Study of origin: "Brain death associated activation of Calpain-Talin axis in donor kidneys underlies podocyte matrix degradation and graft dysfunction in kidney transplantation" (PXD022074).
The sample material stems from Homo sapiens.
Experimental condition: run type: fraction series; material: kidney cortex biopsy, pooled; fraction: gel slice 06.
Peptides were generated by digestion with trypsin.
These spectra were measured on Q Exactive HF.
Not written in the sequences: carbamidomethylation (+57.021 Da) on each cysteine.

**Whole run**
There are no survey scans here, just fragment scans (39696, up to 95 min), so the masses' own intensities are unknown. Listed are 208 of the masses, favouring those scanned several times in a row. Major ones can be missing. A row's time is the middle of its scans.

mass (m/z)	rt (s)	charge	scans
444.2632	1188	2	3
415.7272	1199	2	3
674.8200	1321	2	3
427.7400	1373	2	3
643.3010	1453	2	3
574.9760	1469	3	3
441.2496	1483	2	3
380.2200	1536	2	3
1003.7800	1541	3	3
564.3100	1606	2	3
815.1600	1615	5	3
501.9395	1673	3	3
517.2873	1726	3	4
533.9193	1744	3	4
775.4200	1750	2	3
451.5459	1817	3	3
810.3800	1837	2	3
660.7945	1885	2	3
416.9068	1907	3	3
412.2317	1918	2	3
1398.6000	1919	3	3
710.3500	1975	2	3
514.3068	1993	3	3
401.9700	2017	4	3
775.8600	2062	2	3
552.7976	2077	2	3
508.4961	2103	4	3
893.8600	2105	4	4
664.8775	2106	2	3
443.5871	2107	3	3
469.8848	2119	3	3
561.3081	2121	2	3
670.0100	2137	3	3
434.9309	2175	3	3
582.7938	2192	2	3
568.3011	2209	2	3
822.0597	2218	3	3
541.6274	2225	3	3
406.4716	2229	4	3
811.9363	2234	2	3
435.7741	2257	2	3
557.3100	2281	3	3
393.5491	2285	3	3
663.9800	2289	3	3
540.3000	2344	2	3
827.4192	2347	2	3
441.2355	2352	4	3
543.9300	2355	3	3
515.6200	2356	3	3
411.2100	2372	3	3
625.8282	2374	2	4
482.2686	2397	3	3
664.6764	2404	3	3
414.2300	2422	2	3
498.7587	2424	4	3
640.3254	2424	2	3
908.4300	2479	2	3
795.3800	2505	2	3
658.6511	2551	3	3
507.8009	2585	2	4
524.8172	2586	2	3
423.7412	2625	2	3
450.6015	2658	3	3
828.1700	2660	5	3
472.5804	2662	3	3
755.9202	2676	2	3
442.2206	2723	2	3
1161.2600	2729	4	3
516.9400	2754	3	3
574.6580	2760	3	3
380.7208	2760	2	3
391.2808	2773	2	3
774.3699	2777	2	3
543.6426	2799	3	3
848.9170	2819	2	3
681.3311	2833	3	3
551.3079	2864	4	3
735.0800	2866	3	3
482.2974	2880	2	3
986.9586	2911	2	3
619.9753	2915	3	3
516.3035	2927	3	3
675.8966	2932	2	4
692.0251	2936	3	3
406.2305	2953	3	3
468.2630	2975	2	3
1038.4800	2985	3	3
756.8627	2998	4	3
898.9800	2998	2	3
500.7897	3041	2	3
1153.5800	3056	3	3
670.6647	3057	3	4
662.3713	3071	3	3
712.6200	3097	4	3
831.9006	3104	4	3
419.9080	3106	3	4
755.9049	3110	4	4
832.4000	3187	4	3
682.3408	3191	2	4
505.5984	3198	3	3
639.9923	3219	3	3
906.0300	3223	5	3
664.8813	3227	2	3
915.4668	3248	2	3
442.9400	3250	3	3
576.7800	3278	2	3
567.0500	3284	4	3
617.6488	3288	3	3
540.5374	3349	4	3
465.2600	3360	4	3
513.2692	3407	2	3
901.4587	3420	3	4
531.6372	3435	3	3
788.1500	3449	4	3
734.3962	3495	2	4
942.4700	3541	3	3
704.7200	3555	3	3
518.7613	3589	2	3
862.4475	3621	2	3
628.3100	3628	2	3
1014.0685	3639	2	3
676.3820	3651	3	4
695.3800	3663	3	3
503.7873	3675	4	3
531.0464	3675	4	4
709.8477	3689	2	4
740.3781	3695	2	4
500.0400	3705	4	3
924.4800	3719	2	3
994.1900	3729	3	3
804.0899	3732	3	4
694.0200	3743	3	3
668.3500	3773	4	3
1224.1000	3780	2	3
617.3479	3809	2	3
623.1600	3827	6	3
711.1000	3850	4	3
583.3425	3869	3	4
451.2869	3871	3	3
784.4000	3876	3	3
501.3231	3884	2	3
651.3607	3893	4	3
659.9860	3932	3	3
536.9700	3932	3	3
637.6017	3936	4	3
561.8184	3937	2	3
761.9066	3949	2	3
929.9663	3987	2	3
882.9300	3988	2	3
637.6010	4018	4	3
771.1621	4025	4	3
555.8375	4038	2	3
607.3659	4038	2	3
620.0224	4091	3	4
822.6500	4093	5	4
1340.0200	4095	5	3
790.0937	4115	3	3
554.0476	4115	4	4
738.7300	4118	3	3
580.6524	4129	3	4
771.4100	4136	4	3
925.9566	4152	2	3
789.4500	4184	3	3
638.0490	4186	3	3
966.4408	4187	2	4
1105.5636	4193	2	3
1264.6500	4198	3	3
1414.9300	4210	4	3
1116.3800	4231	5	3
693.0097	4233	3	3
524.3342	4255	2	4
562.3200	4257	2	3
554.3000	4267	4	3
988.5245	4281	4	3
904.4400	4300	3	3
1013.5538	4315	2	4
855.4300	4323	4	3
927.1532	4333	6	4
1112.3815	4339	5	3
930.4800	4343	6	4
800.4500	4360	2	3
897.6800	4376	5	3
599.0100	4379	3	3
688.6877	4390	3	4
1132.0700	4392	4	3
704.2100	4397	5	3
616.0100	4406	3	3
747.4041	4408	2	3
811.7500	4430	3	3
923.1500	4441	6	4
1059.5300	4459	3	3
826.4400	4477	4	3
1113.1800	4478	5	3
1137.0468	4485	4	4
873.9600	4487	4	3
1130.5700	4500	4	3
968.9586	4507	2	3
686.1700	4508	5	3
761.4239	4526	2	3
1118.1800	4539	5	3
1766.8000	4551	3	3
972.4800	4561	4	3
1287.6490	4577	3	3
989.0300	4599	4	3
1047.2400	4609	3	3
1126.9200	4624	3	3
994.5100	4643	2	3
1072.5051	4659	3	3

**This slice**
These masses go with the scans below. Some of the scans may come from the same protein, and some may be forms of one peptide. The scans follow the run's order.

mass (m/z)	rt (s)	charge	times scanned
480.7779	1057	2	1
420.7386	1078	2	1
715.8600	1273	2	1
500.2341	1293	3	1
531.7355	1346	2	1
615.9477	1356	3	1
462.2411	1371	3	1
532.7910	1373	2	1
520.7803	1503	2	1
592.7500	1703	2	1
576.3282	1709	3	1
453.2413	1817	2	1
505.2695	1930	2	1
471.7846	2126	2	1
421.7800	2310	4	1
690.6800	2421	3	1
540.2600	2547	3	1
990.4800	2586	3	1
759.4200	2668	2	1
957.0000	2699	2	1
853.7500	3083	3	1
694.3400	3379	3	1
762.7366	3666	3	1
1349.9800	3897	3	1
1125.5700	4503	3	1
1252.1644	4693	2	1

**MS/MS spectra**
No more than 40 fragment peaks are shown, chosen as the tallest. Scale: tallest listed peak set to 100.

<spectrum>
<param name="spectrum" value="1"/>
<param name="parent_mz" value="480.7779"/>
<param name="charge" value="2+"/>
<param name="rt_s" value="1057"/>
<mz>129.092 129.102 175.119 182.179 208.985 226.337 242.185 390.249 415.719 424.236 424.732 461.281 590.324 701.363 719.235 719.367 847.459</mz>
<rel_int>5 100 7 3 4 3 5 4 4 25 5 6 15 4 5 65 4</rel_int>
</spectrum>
Assignments: y1 175.119; y3 390.249; y4 461.281; y5 590.324; y6 719.367; y7 847.459; y7++ 424.236; b2 242.185; y6-H2O 701.363; y7-NH3++ 415.719
Proposed peptide: LKEEASKR
Estimated confidence: probable

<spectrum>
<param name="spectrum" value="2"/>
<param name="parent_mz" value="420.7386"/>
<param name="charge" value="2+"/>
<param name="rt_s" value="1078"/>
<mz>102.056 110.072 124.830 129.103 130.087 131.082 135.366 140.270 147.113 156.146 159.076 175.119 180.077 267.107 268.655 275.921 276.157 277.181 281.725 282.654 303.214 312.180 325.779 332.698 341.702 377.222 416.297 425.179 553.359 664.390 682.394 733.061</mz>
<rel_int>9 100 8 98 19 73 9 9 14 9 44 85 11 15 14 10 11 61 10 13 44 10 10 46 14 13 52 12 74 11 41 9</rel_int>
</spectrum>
Assignments: y1 175.119; y2 303.214; y3 416.297; y4 553.359; y4++ 277.181; y5 682.394; y5++ 341.702; y6++ 377.222; b2 159.076; b4 425.179; y5-H2O 664.390; y5-H2O++ 332.698; a2 131.082; int. EH 267.107; E immonium 102.056; H immonium 110.072
Proposed peptide: SAEHLKR
Estimated confidence: confident

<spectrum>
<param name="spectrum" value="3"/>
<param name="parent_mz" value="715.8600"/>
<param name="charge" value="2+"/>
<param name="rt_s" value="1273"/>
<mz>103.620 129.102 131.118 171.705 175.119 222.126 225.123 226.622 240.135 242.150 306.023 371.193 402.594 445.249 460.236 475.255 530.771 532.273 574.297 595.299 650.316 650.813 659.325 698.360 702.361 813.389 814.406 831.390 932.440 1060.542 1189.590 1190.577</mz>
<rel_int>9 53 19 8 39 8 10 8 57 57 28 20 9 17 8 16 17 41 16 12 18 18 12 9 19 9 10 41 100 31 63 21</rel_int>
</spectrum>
Assignments: y1 175.119; y4 445.249; y5 574.297; y6 702.361; y7 831.390; y8 932.440; y9 1060.542; y9++ 530.771; y10 1189.590; y10++ 595.299; y11++ 659.325; b2 242.150; b3 371.193; y7-H2O 813.389; y11-H2O++ 650.316; y11-NH3++ 650.813; b2-NH3 225.123
Proposed peptide: LQEKTEQEAAQR
Estimated confidence: probable

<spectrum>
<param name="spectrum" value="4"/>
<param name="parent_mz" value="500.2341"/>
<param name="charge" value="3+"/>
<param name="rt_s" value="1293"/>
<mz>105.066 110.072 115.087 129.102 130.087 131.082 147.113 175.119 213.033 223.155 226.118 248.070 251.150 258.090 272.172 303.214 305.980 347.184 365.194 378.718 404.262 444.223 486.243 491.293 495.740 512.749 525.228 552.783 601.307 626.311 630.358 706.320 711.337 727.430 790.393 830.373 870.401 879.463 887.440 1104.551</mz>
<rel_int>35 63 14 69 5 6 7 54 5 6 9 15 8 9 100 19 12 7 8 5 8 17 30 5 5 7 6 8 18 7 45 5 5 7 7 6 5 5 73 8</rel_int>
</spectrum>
Assignments: y1 175.119; y2 303.214; y3 404.262; y5 630.358; y6 790.393; y7 887.440; y7++ 444.223; y8++ 512.749; y10++ 626.311; y11++ 706.320; b2 248.070; y7-NH3 870.401; int. LH-CO 223.155; int. LH 251.150; int. PC 258.090; int. NLH 365.194; H immonium 110.072
Proposed peptide: SCNLHPCPETKR
Estimated confidence: confident

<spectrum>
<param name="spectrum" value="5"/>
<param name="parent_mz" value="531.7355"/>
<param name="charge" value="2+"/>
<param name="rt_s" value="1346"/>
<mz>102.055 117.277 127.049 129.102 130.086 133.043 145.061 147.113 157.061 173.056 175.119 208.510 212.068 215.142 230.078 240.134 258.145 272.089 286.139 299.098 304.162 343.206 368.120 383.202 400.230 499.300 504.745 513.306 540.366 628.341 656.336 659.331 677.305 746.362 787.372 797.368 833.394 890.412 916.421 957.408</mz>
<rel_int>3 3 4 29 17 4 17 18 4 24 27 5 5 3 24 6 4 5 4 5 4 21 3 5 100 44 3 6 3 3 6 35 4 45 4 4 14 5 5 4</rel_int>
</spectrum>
Assignments: y1 175.119; y3 343.206; y4 400.230; y5 499.300; y6 659.331; y7 746.362; y8 833.394; y9 890.412; b2 173.056; b3 230.078; y4-NH3 383.202; b3-H2O 212.068; b4-H2O 299.098; a2 145.061; C(cam) immonium 133.043
Proposed peptide: DGGSSCVGPAR
Estimated confidence: confident

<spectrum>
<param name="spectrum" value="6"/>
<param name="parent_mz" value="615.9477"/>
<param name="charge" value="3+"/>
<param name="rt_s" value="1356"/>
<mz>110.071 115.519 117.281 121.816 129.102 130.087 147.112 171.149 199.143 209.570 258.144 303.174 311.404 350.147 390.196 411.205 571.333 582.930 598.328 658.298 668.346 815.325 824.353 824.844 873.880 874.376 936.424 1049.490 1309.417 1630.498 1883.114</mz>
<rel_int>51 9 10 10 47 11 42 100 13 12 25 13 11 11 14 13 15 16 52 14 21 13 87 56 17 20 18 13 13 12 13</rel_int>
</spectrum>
Assignments: y1 147.112; y7++ 411.205; y8 936.424; y14++ 824.353; y15++ 873.880; b2 199.143; y1-H2O 129.102; y1-NH3 130.087; a2 171.149; H immonium 110.071; y15++ iso1 874.376
Proposed peptide: VVGCDHELDSSKQEDK
Estimated confidence: probable

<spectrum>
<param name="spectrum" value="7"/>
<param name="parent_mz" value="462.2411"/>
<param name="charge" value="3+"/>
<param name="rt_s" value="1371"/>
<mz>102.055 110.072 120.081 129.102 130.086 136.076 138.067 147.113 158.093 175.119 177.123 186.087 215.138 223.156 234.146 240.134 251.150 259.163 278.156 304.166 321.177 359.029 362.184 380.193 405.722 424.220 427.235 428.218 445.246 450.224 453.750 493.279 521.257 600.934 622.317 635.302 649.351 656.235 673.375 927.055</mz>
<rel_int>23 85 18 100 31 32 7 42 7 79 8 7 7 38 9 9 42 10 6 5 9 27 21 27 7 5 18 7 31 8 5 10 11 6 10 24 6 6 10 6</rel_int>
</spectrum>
Assignments: y1 147.113; y2 234.146; y3 321.177; y4 450.224; y5 521.257; y6 635.302; b2 251.150; b3 380.193; b4 493.279; b5 622.317; y1-H2O 129.102; y1-NH3 130.086; b3-H2O 362.184; b7-NH3++ 424.220; a2 223.156; int. NA-CO 158.093; int. NA 186.087; E immonium 102.055; H immonium 110.072
Proposed peptide: HLEIEKNAESSK
Estimated confidence: confident

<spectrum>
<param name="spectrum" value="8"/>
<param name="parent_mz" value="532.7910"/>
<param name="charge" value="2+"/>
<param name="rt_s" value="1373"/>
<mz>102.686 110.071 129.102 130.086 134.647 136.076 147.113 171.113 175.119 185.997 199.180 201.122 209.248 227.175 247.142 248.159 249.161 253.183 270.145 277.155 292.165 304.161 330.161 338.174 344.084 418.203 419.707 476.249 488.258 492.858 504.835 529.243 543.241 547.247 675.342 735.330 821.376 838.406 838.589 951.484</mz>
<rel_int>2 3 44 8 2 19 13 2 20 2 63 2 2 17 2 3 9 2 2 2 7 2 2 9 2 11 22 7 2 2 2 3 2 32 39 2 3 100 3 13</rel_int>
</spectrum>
Assignments: y1 175.119; y2 304.161; y3 418.203; y4 547.247; y5 675.342; y5++ 338.174; y6 838.406; y6++ 419.707; y7 951.484; y7++ 476.249; b2 227.175; y4-H2O 529.243; y6-NH3 821.376; a2 199.180; int. IY-CO 249.161; int. IY 277.155; int. YK 292.165; Y immonium 136.076
Proposed peptide: IIYKENER
Estimated confidence: confident

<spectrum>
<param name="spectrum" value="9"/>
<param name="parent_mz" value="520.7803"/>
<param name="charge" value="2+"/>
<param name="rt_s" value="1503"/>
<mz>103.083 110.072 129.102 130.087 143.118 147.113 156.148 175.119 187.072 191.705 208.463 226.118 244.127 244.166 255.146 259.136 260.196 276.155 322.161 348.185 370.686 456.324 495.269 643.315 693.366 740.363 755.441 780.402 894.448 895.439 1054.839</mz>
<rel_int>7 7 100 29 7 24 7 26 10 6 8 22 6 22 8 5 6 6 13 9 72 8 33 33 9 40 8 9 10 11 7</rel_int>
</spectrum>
Assignments: y1 147.113; y3 348.185; b4 495.269; b6 693.366; b7 780.402; b8 894.448; y1-H2O 129.102; y1-NH3 130.087; y2-NH3 244.127; y6-NH3 643.315; y6-NH3++ 322.161
Proposed peptide: [-17.0265]-QRLNPTSNK
Estimated confidence: probable

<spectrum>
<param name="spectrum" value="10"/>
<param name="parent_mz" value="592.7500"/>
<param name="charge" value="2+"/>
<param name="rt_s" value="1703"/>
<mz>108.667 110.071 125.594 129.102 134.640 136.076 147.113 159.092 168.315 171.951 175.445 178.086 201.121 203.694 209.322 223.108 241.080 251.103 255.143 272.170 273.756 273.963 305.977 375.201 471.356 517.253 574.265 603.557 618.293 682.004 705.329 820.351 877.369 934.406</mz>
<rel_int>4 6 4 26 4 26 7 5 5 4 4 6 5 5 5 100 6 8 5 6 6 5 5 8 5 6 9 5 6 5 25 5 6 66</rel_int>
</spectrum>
Assignments: y2 272.170; y5 517.253; y6 618.293; y7 705.329; y8 820.351; y9 877.369; y10 934.406; b2 251.103; y2-NH3 255.143; a2 223.108; Y immonium 136.076
Proposed peptide: SYGGDSTGGMPR
Estimated confidence: probable

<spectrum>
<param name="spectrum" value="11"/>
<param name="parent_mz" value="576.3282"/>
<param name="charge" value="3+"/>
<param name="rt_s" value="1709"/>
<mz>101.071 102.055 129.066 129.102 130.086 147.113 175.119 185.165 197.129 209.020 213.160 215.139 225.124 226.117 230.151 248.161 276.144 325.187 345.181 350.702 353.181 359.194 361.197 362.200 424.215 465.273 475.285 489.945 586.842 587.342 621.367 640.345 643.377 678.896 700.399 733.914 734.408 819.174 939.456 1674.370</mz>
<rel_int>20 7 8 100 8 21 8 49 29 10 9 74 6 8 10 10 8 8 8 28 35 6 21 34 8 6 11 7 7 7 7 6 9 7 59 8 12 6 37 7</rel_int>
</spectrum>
Assignments: y1 147.113; y2 248.161; y4 475.285; y6 700.399; y6++ 350.702; y8++ 465.273; y11++ 643.377; y12++ 678.896; y1-H2O 129.102; y1-NH3 130.086; y2-H2O 230.151; y3-NH3 359.194; y13-H2O++ 733.914; y13-NH3++ 734.408; b2-H2O 225.124; b3-H2O 353.181; b4-H2O 424.215; a1 102.055; a2 215.139; int. PQ 226.117; int. PQV 325.187; Q immonium 101.071
Proposed peptide: EIQALKDTKPQVQTK
Estimated confidence: confident

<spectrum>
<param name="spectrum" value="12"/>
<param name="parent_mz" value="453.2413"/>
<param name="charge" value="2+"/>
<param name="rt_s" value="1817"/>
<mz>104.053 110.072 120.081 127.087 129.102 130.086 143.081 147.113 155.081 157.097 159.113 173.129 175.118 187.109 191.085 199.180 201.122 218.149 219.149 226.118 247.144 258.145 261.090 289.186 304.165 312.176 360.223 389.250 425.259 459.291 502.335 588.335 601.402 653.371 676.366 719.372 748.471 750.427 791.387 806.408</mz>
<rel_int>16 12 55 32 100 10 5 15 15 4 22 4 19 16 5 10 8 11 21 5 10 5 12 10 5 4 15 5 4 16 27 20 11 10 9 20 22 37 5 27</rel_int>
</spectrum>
Assignments: y1 147.113; y2 218.149; y3 289.186; y4 360.223; y5 459.291; y6 588.335; y7 719.372; y8 806.408; b2 187.109; y1-H2O 129.102; y1-NH3 130.086; y2-NH3 201.122; a2 159.113; M immonium 104.053
Proposed peptide: VSMEVAAAK
Estimated confidence: confident

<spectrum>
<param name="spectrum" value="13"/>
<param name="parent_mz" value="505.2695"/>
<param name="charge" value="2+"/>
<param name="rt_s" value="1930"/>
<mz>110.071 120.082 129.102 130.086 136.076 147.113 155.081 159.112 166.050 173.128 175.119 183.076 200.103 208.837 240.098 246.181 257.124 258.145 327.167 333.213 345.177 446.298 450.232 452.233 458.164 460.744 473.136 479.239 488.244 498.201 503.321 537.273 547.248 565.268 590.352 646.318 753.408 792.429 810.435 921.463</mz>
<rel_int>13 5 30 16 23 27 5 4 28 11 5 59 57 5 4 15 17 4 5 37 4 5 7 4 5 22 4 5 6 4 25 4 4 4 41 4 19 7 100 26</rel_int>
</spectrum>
Assignments: y1 147.113; y2 246.181; y3 333.213; y4 446.298; y5 503.321; y6 590.352; y7 753.408; y8 810.435; b2 200.103; b3 257.124; y1-H2O 129.102; y1-NH3 130.086; y8-H2O 792.429; y9-NH3 921.463; y9-H2O++ 460.744; b2-NH3 183.076; b3-NH3 240.098; int. SGL 258.145; int. SGLS 345.177; Y immonium 136.076
Proposed peptide: AQGYSGLSVK
Estimated confidence: confident

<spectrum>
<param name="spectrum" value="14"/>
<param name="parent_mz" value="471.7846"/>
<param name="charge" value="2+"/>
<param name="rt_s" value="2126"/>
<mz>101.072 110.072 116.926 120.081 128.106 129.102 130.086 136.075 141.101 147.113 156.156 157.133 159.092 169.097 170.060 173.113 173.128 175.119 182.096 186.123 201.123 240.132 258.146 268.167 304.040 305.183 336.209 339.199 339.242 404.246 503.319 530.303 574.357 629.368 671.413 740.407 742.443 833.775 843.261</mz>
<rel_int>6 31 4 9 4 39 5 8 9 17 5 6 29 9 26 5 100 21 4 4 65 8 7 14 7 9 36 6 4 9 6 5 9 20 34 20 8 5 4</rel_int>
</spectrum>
Assignments: y1 147.113; y3 305.183; y4 404.246; y5 503.319; y6 574.357; y7 671.413; y7++ 336.209; y8 742.443; b2 201.123; y1-H2O 129.102; y1-NH3 130.086; y2-H2O 186.123; a2 173.128; int. AP-CO 141.101; int. AP 169.097; int. APA 240.132; int. VTG 258.146; int. PAV 268.167
Proposed peptide: SLAPAVVTGK
Estimated confidence: confident

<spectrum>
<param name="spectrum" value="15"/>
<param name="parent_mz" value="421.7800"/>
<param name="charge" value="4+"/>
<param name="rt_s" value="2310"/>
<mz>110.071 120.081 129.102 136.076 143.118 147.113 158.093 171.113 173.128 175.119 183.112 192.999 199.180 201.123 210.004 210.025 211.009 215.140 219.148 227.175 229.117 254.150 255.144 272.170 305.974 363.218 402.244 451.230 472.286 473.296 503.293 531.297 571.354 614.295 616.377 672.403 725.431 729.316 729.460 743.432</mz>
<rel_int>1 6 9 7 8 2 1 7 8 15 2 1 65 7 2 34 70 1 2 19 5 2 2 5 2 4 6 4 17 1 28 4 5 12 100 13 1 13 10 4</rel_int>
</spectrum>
Assignments: -
Proposed peptide: no reliable match

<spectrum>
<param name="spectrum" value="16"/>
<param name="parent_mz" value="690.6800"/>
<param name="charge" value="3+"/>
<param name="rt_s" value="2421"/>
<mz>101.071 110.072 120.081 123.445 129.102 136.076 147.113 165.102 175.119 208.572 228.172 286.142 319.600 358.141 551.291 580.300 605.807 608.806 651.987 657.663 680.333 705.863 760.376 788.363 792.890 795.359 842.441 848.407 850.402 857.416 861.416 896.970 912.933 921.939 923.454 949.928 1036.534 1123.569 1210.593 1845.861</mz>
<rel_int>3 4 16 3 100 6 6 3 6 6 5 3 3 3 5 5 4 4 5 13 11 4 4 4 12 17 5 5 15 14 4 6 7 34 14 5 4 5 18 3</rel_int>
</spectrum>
Assignments: y1 175.119; y4 551.291; y5 680.333; y6 795.359; y7 923.454; y8 1036.534; y9 1123.569; y10 1210.593; y10++ 605.807; y12++ 705.863; y14++ 792.890; y15++ 857.416; y16++ 921.939; y17+++ 657.663; b2 228.172; b14++ 760.376; y15-H2O++ 848.407; y16-H2O++ 912.933; Q immonium 101.071; F immonium 120.081
Proposed peptide: VKEESSSISSLKDEFTQR
Estimated confidence: probable

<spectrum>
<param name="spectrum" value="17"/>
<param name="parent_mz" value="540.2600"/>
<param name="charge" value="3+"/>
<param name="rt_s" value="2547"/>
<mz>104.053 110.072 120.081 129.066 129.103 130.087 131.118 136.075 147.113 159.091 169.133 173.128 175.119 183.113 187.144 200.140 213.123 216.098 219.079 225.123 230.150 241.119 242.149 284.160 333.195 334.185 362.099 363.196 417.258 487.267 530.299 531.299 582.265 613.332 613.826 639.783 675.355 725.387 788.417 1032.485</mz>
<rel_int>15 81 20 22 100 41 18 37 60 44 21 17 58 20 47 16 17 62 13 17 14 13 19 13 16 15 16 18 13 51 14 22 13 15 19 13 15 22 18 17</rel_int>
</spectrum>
Assignments: y1 175.119; y3 417.258; y5 675.355; y6 788.417; y8 1032.485; y9++ 582.265; y10++ 639.783; b2 242.149; b2-NH3 225.123; M immonium 104.053
Proposed peptide: LQVDMDELEEKNR
Estimated confidence: probable

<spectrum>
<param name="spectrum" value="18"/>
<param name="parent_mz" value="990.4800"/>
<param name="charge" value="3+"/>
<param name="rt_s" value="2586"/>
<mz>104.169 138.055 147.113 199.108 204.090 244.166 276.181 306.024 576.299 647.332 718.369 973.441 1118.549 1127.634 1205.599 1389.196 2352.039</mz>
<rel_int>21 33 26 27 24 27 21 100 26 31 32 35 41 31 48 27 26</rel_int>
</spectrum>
Assignments: y1 147.113; y2 244.166; y6 576.299; y7 647.332; y8 718.369; y12 1118.549; y13 1205.599; b2 199.108; b9 973.441
Proposed peptide: TPETTESQVKDSSLCVSGETLAAGTSSPK isolated at M+2
Estimated confidence: probable

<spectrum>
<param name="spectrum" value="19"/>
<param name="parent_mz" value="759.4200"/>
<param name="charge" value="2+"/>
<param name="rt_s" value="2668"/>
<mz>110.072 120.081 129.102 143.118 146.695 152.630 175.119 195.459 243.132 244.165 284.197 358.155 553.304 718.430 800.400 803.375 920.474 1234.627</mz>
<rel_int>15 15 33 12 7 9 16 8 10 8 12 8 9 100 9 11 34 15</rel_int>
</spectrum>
Assignments: y1 175.119; y6 718.430; y8 920.474; y10++ 553.304; y11 1234.627; b3 284.197; b8 800.400; a2 143.118; int. IE 243.132
Proposed peptide: GLIEGKSDPYALVR
Estimated confidence: probable

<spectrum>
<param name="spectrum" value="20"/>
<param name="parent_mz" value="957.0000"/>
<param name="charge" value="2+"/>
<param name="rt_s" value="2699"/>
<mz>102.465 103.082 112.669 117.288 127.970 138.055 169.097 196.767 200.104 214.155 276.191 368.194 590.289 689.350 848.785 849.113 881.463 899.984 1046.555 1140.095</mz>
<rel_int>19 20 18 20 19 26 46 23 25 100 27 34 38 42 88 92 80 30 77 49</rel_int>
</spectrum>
Assignments: -
Proposed peptide: unknown

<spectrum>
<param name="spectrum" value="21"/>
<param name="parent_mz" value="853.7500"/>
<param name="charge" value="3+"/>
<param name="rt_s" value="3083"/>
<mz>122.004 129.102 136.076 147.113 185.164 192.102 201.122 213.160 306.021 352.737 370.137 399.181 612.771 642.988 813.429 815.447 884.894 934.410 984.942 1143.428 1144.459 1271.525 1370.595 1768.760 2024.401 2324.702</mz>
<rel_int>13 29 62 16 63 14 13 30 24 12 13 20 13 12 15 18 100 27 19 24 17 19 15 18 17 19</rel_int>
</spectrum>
Assignments: y10 1143.428; y11 1271.525; y12 1370.595; y16 1768.760; y16++ 884.894; y17++ 934.410; y18++ 984.942; b2 213.160; a2 185.164; int. TV 201.122; Y immonium 136.076
Proposed peptide: LVYTLTVPEATVKDSGDYECAAR isolated at M+1
Estimated confidence: probable

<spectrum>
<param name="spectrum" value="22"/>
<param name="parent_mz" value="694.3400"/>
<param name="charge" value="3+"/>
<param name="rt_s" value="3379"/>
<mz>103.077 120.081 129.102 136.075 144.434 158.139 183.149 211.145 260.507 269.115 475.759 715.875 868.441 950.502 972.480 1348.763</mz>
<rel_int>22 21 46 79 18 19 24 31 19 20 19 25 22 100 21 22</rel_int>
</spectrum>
Assignments: -
Proposed peptide: no reliable match

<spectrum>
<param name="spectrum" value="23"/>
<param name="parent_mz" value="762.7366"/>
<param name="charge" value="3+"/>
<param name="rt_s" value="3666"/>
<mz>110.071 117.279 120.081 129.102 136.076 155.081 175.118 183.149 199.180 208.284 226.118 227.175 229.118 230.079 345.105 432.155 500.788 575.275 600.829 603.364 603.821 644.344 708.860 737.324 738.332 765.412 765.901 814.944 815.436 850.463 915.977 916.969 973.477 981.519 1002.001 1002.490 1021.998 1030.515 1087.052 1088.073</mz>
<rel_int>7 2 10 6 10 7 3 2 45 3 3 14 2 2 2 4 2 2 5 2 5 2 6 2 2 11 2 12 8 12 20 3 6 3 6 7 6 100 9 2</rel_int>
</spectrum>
Assignments: y1 175.118; y5 644.344; y8++ 500.788; y10++ 600.829; y12++ 708.860; y13++ 765.412; y14++ 814.944; y15++ 850.463; y16++ 915.977; y17++ 973.477; y18++ 1002.001; y19++ 1030.515; y20++ 1087.052; b2 227.175; y19-NH3++ 1021.998; a2 199.180; int. PQ 226.118; int. GGD 230.079; F immonium 120.081
Proposed peptide: IIGGDMAVLSEAELSRFPQPR
Estimated confidence: confident

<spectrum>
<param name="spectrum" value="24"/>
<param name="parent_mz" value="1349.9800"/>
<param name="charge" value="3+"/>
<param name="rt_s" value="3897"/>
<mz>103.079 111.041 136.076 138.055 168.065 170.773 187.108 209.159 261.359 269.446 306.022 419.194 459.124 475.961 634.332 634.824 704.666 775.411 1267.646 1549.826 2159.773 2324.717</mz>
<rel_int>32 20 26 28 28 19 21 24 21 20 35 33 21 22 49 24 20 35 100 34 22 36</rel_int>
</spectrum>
Assignments: y11 1267.646; y11++ 634.332; y14 1549.826; y14++ 775.411; b2 187.108; Y immonium 136.076
Proposed peptide: SVYCISSDGAGIQEAVEEAECAGLPGKPPAIQACNLQR isolated at M+2
Estimated confidence: possible

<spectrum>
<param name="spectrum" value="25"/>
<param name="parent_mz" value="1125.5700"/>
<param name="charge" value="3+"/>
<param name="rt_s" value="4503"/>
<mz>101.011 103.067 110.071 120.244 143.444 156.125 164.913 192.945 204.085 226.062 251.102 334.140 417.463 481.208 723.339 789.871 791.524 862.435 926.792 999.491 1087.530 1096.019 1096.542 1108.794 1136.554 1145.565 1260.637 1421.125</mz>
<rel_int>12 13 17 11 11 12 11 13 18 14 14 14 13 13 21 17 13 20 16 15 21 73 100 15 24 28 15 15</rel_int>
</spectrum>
Assignments: y9 862.435; y10 999.491; y11 1136.554; y15++ 789.871; y22++ 1145.565; b2 251.102; y21-NH3++ 1087.530; b3-H2O 334.140; b4-H2O 481.208; b6-H2O 723.339; H immonium 110.071
Proposed peptide: SYTFELLTQVPSSILDLVDDHHGSTGGQTVR isolated at M+2
Estimated confidence: possible

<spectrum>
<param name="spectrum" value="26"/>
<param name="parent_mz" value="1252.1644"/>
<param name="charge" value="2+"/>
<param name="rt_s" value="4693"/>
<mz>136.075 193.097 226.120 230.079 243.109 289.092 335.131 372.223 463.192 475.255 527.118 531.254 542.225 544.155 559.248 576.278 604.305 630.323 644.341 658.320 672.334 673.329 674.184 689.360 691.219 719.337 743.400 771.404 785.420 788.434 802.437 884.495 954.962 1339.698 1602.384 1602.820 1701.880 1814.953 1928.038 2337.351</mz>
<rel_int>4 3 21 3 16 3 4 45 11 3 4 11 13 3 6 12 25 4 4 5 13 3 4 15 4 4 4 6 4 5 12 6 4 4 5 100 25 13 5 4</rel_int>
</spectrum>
Assignments: y5 475.255; y6 604.305; y7 719.337; y16 1602.820; y17 1701.880; y18 1814.953; y19 1928.038; b3 335.131; b4 463.192; b5 576.278; b6 689.360; b7 802.437; b5-NH3 559.248; b6-NH3 672.334; b7-NH3 785.420; b8-NH3 884.495; a2 193.097; int. NQ 243.109; Y immonium 136.075
Proposed peptide: GYNQILIVPMGATSILIDEAAASR
Estimated confidence: probable

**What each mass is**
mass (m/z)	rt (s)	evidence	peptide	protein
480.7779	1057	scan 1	LKEEASKR	-
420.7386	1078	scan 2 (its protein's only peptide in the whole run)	SAEHLKR	MYO5B (rests on one peptide)
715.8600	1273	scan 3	LQEKTEQEAAQR	CAMSAP3
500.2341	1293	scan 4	SCNLHPCPETKR	PAPLN
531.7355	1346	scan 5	DGGSSCVGPAR	PAPLN
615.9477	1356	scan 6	VVGCDHELDSSKQEDK	PAPLN
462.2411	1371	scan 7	HLEIEKNAESSK	CLIP1
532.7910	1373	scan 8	IIYKENER	CFH
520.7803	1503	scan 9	[-17.0265]-QRLNPTSNK	TJP2
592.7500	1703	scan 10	SYGGDSTGGMPR	PAPLN
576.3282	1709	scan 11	EIQALKDTKPQVQTK	PPL
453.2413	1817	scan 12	VSMEVAAAK	AGPAT3
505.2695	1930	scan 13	AQGYSGLSVK	THBS1
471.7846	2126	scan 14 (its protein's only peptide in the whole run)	SLAPAVVTGK	AQP2 (rests on one peptide)
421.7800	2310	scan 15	unknown	-
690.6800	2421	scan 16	VKEESSSISSLKDEFTQR	TMF1
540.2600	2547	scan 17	LQVDMDELEEKNR	TMF1
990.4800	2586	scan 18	TPETTESQVKDSSLCVSGETLAAGTSSPK isolated at M+2	TMF1
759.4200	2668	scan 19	GLIEGKSDPYALVR	ESYT1
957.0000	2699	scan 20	unknown	-
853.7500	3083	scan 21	LVYTLTVPEATVKDSGDYECAAR isolated at M+1	PDGFRA
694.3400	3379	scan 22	unknown	-
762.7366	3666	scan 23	IIGGDMAVLSEAELSRFPQPR	PAPLN
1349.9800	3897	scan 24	SVYCISSDGAGIQEAVEEAECAGLPGKPPAIQACNLQR isolated at M+2 (uncertain)	PAPLN, if the peptide is right
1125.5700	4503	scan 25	SYTFELLTQVPSSILDLVDDHHGSTGGQTVR isolated at M+2 (uncertain)	PDGFRA, if the peptide is right
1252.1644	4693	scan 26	GYNQILIVPMGATSILIDEAAASR	PAPLN

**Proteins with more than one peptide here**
- Scans 4, 5, 6, 10, 23 and 26: 6 peptides of Papilin (PAPLN, O95428). These scans cover residues 59-69, 156-171, 197-220, 354-365, 684-695 and 994-1014 of its 1278 residues. Scan 24 may belong here too.
- Scans 16, 17 and 18: 3 peptides of TATA element modulatory factor (TMF1, P82094). These scans cover residues 144-172, 489-506 and 642-654 of its 1093 residues.